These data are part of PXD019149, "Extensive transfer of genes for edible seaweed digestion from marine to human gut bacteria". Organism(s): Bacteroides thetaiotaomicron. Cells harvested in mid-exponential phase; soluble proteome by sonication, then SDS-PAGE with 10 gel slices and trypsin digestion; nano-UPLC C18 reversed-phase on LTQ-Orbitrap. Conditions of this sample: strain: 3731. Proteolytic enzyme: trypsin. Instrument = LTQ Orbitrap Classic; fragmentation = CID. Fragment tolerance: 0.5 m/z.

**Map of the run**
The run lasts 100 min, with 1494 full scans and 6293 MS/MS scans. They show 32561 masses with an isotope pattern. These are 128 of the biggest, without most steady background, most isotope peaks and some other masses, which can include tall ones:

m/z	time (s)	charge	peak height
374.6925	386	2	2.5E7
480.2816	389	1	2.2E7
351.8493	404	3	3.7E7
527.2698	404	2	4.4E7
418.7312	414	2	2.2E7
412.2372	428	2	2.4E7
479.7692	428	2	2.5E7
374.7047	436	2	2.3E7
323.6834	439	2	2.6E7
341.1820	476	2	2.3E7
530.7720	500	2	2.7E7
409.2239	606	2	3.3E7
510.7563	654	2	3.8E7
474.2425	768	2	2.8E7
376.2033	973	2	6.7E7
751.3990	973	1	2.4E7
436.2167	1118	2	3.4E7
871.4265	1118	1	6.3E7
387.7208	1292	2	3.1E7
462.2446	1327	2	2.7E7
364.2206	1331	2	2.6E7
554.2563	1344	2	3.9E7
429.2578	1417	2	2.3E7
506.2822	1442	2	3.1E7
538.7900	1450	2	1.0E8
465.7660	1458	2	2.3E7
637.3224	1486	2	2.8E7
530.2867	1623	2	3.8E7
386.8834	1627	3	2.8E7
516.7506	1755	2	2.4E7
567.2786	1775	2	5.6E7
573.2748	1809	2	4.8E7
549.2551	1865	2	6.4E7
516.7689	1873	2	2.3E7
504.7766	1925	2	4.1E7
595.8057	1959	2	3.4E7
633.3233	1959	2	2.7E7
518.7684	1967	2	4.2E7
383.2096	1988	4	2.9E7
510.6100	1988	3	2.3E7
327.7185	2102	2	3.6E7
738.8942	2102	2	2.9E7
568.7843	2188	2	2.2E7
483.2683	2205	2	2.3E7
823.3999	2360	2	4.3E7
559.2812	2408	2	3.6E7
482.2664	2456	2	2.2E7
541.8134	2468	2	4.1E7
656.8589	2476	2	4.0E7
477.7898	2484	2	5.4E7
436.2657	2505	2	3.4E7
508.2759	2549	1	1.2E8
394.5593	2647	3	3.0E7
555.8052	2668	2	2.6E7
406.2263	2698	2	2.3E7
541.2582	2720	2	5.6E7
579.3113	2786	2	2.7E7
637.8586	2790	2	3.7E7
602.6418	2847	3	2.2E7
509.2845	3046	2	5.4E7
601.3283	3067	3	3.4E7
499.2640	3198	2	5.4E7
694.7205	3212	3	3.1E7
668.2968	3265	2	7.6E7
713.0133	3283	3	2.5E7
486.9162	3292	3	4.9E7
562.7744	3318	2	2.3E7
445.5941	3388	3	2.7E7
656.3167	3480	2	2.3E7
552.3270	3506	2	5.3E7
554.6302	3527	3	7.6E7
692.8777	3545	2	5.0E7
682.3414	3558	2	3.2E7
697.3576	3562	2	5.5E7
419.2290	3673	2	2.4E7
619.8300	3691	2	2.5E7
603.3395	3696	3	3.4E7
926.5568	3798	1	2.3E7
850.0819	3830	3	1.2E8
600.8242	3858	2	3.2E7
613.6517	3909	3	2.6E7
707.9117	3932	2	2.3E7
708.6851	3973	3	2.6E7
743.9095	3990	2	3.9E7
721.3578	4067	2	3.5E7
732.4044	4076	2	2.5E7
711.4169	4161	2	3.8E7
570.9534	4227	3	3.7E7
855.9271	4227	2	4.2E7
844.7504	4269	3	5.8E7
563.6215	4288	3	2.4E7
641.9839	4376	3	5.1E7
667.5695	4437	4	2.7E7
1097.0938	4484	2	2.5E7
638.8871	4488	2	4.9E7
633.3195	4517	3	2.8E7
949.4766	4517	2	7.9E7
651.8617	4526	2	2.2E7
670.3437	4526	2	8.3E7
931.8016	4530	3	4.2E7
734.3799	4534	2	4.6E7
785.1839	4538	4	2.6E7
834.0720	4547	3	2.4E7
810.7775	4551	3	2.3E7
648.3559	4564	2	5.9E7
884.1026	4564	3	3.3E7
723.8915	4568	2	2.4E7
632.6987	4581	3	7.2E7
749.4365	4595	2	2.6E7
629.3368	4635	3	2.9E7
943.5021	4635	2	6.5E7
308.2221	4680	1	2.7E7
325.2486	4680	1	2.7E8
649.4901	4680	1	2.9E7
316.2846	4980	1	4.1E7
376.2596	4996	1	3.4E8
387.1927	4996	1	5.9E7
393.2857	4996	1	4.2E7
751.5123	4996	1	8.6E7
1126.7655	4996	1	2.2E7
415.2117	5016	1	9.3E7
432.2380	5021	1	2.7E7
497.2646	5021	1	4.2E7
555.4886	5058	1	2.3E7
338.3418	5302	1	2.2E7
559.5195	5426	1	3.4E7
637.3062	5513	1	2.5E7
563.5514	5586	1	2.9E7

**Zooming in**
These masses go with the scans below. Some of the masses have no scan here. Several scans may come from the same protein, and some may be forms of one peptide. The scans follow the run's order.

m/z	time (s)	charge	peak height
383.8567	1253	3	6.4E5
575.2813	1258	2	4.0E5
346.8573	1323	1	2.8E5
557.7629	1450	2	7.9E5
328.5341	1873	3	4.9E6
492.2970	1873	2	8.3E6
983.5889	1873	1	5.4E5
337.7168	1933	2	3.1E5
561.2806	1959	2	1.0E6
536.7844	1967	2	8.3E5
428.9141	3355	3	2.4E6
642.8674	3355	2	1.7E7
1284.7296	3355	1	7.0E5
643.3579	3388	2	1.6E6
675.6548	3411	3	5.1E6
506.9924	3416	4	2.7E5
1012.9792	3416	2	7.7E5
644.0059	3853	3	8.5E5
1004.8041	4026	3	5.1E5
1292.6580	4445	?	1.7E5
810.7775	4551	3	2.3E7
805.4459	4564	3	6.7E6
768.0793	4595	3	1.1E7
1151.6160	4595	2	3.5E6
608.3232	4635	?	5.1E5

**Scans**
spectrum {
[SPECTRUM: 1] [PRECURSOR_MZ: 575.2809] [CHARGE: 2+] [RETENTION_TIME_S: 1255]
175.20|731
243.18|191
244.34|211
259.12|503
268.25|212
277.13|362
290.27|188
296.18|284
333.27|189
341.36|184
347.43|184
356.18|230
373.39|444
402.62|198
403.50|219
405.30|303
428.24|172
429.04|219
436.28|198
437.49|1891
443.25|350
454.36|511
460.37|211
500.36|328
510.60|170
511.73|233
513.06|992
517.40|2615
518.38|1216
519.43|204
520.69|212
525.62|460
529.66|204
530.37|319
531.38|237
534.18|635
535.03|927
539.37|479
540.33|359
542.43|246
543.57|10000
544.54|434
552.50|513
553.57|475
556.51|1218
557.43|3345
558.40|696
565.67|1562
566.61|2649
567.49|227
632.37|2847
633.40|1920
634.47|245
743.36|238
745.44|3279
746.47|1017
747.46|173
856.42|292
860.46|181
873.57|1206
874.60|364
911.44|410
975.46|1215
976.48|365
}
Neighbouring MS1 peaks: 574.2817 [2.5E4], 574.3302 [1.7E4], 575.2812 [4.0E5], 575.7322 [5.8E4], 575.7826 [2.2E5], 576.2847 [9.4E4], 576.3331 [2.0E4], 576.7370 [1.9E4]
Fragment annotation: 175.20 is y1, 290.27 is y2, 517.40 is y4, 632.37 is y5, 745.44 is y6, 373.39 is y6^2, 873.57 is y7, 437.49 is y7^2, 277.13 is b2, 405.30 is b3, 518.38 is b4, 633.40 is b5, 747.46 is b6, 860.46 is b7, 975.46 is b8, 259.12 is b2-H2O, 566.61 is prec-H2O^2, 519.43 is b4 iso1, 634.47 is b5 iso1, 746.47 is y6 iso1, 874.60 is y7 iso1, 976.48 is b8 iso1
Sequence: M(ox)EKIDNLDR
Posterior probability: 99%

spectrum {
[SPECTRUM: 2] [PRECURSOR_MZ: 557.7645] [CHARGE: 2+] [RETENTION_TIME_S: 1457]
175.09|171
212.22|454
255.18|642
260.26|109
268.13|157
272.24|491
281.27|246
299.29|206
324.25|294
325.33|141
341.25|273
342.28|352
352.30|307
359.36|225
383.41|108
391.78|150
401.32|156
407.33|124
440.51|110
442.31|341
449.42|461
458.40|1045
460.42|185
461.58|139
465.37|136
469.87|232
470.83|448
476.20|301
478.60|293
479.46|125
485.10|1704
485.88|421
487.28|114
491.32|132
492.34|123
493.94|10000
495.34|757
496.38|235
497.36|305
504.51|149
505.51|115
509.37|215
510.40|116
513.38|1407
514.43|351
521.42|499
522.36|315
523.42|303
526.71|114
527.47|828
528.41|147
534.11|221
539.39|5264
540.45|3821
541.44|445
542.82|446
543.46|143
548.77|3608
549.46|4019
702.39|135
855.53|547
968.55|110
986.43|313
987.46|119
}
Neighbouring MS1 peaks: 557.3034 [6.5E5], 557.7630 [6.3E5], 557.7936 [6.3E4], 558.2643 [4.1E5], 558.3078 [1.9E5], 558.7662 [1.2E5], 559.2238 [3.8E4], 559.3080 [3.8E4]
Fragment annotation: no assignments
Sequence: unknown

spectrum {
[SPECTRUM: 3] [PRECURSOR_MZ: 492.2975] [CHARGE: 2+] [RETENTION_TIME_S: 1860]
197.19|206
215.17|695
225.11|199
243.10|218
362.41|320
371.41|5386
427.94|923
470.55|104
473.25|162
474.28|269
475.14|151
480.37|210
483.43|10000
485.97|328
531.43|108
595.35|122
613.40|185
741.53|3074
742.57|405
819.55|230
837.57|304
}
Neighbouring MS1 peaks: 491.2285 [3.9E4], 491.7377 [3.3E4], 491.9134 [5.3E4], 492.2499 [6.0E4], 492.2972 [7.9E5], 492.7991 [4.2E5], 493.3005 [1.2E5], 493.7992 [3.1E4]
Fragment annotation: 741.53 is y6, 371.41 is y6^2, 427.94 is y7^2, 243.10 is b2, 362.41 is y6-H2O^2, 819.55 is b7-H2O, 215.17 is a2, 483.43 is prec-H2O^2, 742.57 is y6 iso1
Sequence: EIPIRVEK
Posterior probability: 98%

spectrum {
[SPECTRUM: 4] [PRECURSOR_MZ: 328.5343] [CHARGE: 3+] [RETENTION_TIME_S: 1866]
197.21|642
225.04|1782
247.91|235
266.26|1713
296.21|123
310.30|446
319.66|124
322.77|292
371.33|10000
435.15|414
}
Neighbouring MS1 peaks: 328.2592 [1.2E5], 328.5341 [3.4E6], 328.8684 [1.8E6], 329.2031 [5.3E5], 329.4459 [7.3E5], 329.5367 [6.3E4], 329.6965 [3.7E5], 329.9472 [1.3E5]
Fragment annotation: 266.26 is y4^2, 371.33 is y6^2, 247.91 is y6^3, 225.04 is b2-H2O
Sequence: EIPIRVEK
Posterior probability: 90%

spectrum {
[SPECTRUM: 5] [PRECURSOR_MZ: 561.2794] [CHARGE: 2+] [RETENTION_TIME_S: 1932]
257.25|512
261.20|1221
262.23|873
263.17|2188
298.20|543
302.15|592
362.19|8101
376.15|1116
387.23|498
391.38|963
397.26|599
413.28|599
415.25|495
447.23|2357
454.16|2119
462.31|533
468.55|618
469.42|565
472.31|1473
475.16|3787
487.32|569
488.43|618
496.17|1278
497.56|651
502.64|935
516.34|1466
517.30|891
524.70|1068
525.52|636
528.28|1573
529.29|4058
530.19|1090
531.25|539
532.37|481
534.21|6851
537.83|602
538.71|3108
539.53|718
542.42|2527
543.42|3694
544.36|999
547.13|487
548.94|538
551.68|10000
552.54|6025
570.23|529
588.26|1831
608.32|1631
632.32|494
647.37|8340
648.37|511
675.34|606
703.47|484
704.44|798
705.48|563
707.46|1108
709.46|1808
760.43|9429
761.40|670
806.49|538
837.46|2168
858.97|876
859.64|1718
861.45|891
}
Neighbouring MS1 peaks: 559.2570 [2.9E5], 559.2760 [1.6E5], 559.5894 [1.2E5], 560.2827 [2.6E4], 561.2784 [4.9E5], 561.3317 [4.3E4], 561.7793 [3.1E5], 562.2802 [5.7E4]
Fragment annotation: 261.20 is y2, 376.15 is y3, 447.23 is y4, 534.21 is y5, 647.37 is y6, 760.43 is y7, 859.64 is y8, 263.17 is b2, 362.19 is b3, 475.16 is b4, 588.26 is b5, 675.34 is b6, 861.45 is b8, 570.23 is b5-H2O, 648.37 is y6 iso1, 761.40 is y7 iso1
Sequence: M(ox)DVILSADNK
Posterior probability: 99%

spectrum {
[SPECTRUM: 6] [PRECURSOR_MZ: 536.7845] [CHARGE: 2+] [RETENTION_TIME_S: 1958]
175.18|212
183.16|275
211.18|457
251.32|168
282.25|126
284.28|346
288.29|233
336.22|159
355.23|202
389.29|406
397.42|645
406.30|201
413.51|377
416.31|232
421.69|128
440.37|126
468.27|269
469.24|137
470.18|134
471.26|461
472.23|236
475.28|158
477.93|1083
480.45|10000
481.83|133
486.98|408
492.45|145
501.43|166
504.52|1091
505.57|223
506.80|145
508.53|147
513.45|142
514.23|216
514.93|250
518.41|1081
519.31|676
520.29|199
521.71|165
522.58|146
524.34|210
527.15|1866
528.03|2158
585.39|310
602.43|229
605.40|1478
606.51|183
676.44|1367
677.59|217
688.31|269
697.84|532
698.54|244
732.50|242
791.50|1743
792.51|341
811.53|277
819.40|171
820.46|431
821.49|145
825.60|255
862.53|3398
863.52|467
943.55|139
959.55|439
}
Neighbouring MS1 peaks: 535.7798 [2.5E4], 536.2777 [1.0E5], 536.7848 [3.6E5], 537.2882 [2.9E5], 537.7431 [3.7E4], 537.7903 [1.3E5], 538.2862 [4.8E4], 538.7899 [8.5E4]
Fragment annotation: 175.18 is y1, 288.29 is y2, 389.29 is y3, 518.41 is y4, 605.40 is y5, 676.44 is y6, 791.50 is y7, 862.53 is y8, 959.55 is y9, 480.45 is y9^2, 211.18 is b2, 397.42 is b4, 468.27 is b5, 183.16 is a2, 528.03 is prec-H2O^2, 606.51 is y5 iso1, 677.59 is y6 iso1, 792.51 is y7 iso1, 863.52 is y8 iso1
Sequence: LPADASETLR
Posterior probability: 99%

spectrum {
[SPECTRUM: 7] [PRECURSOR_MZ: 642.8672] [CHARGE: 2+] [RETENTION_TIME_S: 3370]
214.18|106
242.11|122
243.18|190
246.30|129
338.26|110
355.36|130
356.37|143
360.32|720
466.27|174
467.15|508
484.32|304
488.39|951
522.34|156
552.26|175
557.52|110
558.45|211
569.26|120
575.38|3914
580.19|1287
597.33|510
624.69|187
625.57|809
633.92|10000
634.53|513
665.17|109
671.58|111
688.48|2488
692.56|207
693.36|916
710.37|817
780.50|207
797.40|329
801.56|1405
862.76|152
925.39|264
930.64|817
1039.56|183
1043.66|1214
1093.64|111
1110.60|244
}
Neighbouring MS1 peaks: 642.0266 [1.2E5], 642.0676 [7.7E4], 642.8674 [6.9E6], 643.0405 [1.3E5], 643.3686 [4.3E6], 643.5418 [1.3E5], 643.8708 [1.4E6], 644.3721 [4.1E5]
Fragment annotation: 360.32 is y3, 488.39 is y4, 575.38 is y5, 688.48 is y6, 801.56 is y7, 930.64 is y8, 1043.66 is y9, 484.32 is b4, 597.33 is b5, 710.37 is b6, 797.40 is b7, 925.39 is b8, 1110.60 is b10, 558.45 is y5-NH3, 467.15 is b4-NH3, 692.56 is b6-H2O, 693.36 is b6-NH3, 780.50 is b7-NH3, 633.92 is prec-H2O^2
Sequence: QILEIISQNAR
Posterior probability: 99%

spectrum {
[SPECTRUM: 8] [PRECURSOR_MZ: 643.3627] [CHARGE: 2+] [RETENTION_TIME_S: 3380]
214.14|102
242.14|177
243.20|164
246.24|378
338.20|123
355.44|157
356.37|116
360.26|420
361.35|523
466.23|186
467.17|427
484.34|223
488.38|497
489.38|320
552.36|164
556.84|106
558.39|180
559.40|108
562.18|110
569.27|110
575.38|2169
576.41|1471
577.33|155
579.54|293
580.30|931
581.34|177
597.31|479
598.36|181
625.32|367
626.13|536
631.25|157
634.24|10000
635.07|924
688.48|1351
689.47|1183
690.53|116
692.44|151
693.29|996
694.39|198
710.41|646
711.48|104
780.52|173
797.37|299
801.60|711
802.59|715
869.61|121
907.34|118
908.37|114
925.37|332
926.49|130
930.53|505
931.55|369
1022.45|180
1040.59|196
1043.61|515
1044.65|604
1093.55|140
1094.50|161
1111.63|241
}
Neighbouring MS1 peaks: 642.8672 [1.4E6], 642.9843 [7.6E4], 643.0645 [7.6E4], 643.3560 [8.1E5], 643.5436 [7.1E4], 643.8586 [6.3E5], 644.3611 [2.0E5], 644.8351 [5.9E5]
Compared with scan 7, the neutral mass is about 0.99 Da heavier. Shared peaks include scan 7's b4, b5, b6 and b7.
Fragment annotation: 246.24 is y2, 361.35 is y3, 802.59 is y7, 1044.65 is y9, 484.34 is b4, 597.31 is b5, 710.41 is b6, 797.37 is b7, 1111.63 is b10, 467.17 is b4-NH3, 580.30 is b5-NH3, 634.24 is prec-H2O^2, 581.34 is b5-NH3 iso1, 598.36 is b5 iso1, 711.48 is b6 iso1
Sequence: QILEIISQN(deam)AR
Posterior probability: 55%
Lower-ranked matches: QILEIISQ(deam)NAR, 15%; QILEIISQNAR at M+1, 10%

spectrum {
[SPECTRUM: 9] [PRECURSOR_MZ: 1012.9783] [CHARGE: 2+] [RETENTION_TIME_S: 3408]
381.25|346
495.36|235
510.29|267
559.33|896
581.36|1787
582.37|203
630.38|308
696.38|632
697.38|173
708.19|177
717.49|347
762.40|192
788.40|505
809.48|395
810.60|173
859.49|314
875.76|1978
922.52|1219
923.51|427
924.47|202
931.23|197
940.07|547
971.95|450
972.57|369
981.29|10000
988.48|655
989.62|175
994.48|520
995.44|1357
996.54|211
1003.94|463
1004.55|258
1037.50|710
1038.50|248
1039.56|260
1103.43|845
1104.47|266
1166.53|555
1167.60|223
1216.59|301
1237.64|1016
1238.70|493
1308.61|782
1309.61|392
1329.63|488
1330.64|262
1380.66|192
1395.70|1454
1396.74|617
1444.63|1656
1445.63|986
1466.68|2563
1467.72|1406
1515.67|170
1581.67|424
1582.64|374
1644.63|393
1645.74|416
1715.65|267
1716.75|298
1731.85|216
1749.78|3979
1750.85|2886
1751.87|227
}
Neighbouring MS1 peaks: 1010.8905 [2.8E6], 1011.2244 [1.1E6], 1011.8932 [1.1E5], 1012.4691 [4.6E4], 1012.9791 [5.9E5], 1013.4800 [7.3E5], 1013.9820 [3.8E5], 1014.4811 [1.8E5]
Fragment annotation: 381.25 is y3, 510.29 is y4, 581.36 is y5, 696.38 is y6, 809.48 is y7, 922.52 is y8, 1037.50 is y9, 1166.53 is y10, 1237.64 is y11, 1308.61 is y12, 1395.70 is y13, 1466.68 is y14, 1581.67 is y15, 1749.78 is y17, 875.76 is y17^2, 559.33 is b5, 630.38 is b6, 717.49 is b7, 788.40 is b8, 859.49 is b9, 988.48 is b10, 1103.43 is b11, 1216.59 is b12, 1329.63 is b13, 1444.63 is b14, 1515.67 is b15, 1644.63 is b16, 1731.85 is y17-H2O, 1003.94 is prec-H2O^2, 582.37 is y5 iso1, 697.38 is y6 iso1, 810.60 is y7 iso1, 923.51 is y8 iso1, 989.62 is b10 iso1, 1038.50 is y9 iso1, 1104.47 is b11 iso1, 1167.60 is y10 iso1, 1238.70 is y11 iso1, 1309.61 is y12 iso1, 1330.64 is b13 iso1, 1396.74 is y13 iso1, 1445.63 is b14 iso1, 1467.72 is y14 iso1, 1582.64 is y15 iso1, 1645.74 is b16 iso1, 1750.85 is y17 iso1
Sequence: M(ox)KPADASAAEDLLDAEAYK
Posterior probability: 99%

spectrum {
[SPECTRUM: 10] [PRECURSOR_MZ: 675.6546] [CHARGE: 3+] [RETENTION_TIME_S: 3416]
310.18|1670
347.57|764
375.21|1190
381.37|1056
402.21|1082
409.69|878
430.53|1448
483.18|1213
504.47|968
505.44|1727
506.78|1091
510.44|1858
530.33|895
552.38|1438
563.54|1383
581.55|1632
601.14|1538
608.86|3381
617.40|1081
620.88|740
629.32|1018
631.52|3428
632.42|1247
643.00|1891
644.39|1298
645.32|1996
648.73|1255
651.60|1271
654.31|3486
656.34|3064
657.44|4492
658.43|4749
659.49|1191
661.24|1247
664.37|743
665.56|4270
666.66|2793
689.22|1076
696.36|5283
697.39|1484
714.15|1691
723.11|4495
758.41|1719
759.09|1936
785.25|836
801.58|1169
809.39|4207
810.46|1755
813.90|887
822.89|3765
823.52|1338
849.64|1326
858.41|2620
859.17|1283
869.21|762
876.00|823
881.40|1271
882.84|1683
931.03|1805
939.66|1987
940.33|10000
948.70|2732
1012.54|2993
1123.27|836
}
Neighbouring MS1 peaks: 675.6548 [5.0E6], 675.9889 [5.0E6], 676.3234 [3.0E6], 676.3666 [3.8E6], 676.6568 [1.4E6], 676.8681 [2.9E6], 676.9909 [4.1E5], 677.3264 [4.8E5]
The same neutral mass as scan 9, in a different charge state and at about the same time. The peaks in common include that scan's y3, y6 and y7.
Fragment annotation: 310.18 is y2, 381.37 is y3, 696.36 is y6, 809.39 is y7, 939.66 is y18^2, 430.53 is b9^2, 552.38 is b11^2, 608.86 is b12^2, 665.56 is b13^2, 723.11 is b14^2, 758.41 is b15^2, 822.89 is b16^2, 858.41 is b17^2, 940.33 is b18^2, 620.88 is y18-H2O^3, 656.34 is b13-H2O^2, 510.44 is y4 or y9-H2O^2, 697.39 is y6 iso1, 810.46 is y7 iso1
Sequence: M(ox)KPADASAAEDLLDAEAYK
Posterior probability: 99%

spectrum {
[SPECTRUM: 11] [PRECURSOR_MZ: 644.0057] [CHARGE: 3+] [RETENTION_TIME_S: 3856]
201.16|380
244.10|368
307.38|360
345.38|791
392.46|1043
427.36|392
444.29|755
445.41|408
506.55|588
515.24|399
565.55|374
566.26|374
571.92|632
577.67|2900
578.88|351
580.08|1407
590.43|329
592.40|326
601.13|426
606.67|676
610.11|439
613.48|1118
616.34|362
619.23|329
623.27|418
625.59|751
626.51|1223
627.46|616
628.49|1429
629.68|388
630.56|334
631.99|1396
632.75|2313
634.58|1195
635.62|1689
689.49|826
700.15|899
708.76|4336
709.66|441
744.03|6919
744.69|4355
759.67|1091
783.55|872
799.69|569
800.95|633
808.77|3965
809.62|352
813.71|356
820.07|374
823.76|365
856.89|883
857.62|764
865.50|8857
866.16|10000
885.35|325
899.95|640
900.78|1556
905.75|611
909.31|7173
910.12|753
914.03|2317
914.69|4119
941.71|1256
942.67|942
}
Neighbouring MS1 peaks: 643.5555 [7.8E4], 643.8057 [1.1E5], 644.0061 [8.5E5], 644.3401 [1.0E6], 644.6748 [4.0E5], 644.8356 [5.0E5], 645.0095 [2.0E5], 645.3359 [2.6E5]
Fragment annotation: 613.48 is y5, 783.55 is y7, 392.46 is y7^2, 506.55 is y9^2, 580.08 is y10^2, 708.76 is y12^2, 744.03 is y13^2, 808.77 is y14^2, 865.50 is y15^2, 577.67 is y15^3, 909.31 is y16^2, 201.16 is b2, 444.29 is b4, 515.24 is b5
Sequence: LSNEAQEFLDGLPNKVR
Posterior probability: 99%

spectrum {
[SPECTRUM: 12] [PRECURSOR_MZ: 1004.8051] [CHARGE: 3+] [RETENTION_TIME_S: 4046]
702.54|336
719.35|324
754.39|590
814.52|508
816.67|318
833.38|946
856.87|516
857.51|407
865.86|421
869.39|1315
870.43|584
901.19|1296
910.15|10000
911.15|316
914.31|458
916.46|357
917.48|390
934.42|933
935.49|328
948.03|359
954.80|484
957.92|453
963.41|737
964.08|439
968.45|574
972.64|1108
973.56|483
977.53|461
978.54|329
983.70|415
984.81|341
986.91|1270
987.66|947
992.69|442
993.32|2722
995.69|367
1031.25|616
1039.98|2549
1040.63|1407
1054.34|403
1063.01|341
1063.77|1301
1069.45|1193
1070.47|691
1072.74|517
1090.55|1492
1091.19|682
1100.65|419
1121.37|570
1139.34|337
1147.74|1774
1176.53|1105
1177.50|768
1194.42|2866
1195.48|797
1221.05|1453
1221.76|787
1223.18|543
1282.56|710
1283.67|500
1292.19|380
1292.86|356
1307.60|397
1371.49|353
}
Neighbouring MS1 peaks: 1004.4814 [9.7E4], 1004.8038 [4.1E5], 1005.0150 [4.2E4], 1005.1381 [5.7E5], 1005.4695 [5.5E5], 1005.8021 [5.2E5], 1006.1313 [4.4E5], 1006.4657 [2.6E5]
Fragment annotation: no assignments
Sequence: none found

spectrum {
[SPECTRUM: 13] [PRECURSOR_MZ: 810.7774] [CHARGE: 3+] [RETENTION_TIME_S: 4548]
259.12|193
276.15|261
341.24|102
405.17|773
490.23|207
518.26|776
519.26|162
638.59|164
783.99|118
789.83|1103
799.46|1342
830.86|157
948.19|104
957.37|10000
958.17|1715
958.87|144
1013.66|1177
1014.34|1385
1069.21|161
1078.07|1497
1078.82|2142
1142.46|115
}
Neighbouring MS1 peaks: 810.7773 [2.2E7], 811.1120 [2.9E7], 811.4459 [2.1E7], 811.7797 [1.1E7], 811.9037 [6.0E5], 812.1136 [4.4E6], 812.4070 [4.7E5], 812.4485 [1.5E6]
Fragment annotation: 957.37 is y18^2, 1013.66 is y19^2, 1078.07 is y20^2, 276.15 is b2, 405.17 is b3, 518.26 is b4, 1078.82 is b20^2, 490.23 is a4, 519.26 is b4 iso1
Sequence: M(ox)QEIPGVVATETLISLEQSIKK
Posterior probability: 60%

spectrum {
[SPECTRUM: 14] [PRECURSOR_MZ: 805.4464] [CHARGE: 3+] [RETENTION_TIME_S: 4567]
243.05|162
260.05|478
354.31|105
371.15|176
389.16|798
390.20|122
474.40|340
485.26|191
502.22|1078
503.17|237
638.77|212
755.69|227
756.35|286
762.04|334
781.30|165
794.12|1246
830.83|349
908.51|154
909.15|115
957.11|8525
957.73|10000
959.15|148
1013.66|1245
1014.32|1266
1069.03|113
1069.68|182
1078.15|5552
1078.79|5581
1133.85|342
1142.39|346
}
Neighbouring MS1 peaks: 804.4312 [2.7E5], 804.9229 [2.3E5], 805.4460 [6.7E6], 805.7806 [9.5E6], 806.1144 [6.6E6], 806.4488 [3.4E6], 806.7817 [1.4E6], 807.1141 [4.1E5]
Fragment annotation: 830.83 is y15^2, 957.11 is y18^2, 638.77 is y18^3, 1013.66 is y19^2, 1078.15 is y20^2, 1142.39 is y21^2, 762.04 is y21^3, 260.05 is b2, 389.16 is b3, 502.22 is b4, 1014.32 is b19^2, 390.20 is b3 iso1, 503.17 is b4 iso1
Sequence: MQEIPGVVATETLISLEQSIKK
Posterior probability: 90%

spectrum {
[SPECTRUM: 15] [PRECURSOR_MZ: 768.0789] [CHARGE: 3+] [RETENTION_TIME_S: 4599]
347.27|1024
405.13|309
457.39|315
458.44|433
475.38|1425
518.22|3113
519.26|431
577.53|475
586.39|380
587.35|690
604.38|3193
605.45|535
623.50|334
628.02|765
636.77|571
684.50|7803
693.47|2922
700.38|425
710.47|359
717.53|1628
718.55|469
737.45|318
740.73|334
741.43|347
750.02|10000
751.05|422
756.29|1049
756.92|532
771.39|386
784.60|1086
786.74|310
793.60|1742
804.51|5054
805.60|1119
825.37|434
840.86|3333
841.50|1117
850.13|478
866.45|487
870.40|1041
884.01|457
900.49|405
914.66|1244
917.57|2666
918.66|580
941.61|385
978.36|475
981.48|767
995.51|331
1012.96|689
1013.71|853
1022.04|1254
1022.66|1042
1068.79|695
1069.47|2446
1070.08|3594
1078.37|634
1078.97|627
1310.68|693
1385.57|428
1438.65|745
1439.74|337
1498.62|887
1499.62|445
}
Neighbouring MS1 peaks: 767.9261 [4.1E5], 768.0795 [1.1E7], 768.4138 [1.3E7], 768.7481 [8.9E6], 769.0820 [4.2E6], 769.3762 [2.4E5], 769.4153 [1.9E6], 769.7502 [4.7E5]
Fragment annotation: 347.27 is y3, 475.38 is y4, 604.38 is y5, 717.53 is y6, 804.51 is y7, 917.57 is y8, 405.13 is b3, 518.22 is b4, 771.39 is b7, 870.40 is b8, 941.61 is b9, 636.77 is b12^2, 693.47 is b13^2, 750.02 is b14^2, 793.60 is b15^2, 850.13 is b16^2, 914.66 is b17^2, 1022.04 is b19^2, 457.39 is y4-H2O, 700.38 is y6-NH3, 884.01 is y17-H2O^2, 628.02 is b12-H2O^2, 684.50 is b13-H2O^2, 784.60 is b15-H2O^2, 840.86 is b16-H2O^2, 519.26 is b4 iso1, 605.45 is y5 iso1, 718.55 is y6 iso1, 805.60 is y7 iso1, 918.66 is y8 iso1
Sequence: M(ox)QEIPGVVATETLISLEQSIK
Posterior probability: 99%

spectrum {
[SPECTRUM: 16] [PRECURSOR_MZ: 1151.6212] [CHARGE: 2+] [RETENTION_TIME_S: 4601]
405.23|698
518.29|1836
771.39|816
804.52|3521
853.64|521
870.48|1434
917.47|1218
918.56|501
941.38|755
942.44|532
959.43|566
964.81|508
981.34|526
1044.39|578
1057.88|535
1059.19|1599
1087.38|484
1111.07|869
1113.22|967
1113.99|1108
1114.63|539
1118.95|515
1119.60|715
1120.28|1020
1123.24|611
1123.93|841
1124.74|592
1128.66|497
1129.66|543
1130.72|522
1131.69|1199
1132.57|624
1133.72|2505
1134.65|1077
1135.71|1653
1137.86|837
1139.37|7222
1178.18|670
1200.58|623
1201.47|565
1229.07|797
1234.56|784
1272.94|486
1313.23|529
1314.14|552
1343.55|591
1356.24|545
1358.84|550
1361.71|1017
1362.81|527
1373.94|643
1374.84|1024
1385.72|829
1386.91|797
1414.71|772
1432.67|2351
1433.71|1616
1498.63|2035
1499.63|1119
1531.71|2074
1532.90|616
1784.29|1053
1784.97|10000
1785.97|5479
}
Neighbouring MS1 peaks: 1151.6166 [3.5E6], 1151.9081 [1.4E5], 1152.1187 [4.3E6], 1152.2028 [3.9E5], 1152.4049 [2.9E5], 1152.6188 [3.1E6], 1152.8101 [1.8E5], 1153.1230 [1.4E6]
Same neutral mass as scan 15, in a different charge state and at about the same time. Recurring here: scan 15's b3, b4, b7, b8, b9, y7 and y8.
Fragment annotation: 804.52 is y7, 917.47 is y8, 1131.69 is y10, 1361.71 is y12, 1432.67 is y13, 1531.71 is y14, 1784.97 is y17, 405.23 is b3, 518.29 is b4, 771.39 is b7, 870.48 is b8, 941.38 is b9, 1385.72 is b13, 1498.63 is b14, 1114.63 is y10-NH3, 1414.71 is y13-H2O, 918.56 is y8 iso1, 942.44 is b9 iso1, 1132.57 is y10 iso1, 1362.81 is y12 iso1, 1386.91 is b13 iso1, 1433.71 is y13 iso1, 1499.63 is b14 iso1, 1532.90 is y14 iso1, 1785.97 is y17 iso1
Sequence: M(ox)QEIPGVVATETLISLEQSIK
Posterior probability: 90%

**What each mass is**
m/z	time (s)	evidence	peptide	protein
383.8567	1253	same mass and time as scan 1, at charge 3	M(ox)EKIDNLDR	Transcriptional regulator (A0A0P0F8W2)
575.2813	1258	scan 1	M(ox)EKIDNLDR	Transcriptional regulator (A0A0P0F8W2)
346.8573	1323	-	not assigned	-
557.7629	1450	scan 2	not assigned	-
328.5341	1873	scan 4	EIPIRVEK	Transcriptional regulator (A0A0P0F8W2)
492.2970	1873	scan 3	EIPIRVEK	Transcriptional regulator (A0A0P0F8W2)
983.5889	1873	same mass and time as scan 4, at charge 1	EIPIRVEK	Transcriptional regulator (A0A0P0F8W2)
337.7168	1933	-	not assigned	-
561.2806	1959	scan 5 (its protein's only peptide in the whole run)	M(ox)DVILSADNK	Putative transmembrane protein (A0A0P0EVE9) (rests on one peptide)
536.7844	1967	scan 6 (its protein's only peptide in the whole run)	LPADASETLR	Threonyl/alanyl tRNA synthetase SAD domain-containing protein (A0AB38UJ35) (rests on one peptide)
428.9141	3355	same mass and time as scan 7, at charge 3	QILEIISQNAR	Transcriptional regulator (A0A0P0F8W2)
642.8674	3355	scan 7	QILEIISQNAR	Transcriptional regulator (A0A0P0F8W2)
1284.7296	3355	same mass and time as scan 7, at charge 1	QILEIISQNAR	Transcriptional regulator (A0A0P0F8W2)
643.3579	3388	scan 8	QILEIISQN(deam)AR (uncertain)	Transcriptional regulator (A0A0P0F8W2), if the peptide is right
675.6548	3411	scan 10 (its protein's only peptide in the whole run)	M(ox)KPADASAAEDLLDAEAYK	gcvH (rests on one peptide)
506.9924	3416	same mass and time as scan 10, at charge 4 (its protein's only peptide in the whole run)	M(ox)KPADASAAEDLLDAEAYK	gcvH (rests on one peptide)
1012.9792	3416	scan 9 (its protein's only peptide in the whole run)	M(ox)KPADASAAEDLLDAEAYK	gcvH (rests on one peptide)
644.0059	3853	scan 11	LSNEAQEFLDGLPNKVR	Type II toxin-antitoxin system RelE/ParE family toxin (A0A6I0MLL3)
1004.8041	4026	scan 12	not assigned	-
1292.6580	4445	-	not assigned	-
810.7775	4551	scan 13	M(ox)QEIPGVVATETLISLEQSIKK (uncertain)	Transcriptional regulator (A0A0P0F8W2), if the peptide is right
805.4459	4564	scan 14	MQEIPGVVATETLISLEQSIKK	Transcriptional regulator (A0A0P0F8W2)
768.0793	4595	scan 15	M(ox)QEIPGVVATETLISLEQSIK	Transcriptional regulator (A0A0P0F8W2)
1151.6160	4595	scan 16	M(ox)QEIPGVVATETLISLEQSIK	Transcriptional regulator (A0A0P0F8W2)
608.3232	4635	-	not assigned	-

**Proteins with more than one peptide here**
- Scans 1, 3, 4, 7, 14, 15 and 16: 5 peptides of Transcriptional regulator (asnC_2, A0A0P0F8W2). These scans cover residues 1-20 and 125-154 of its 154 residues. Scans 8 and 13 may belong here too.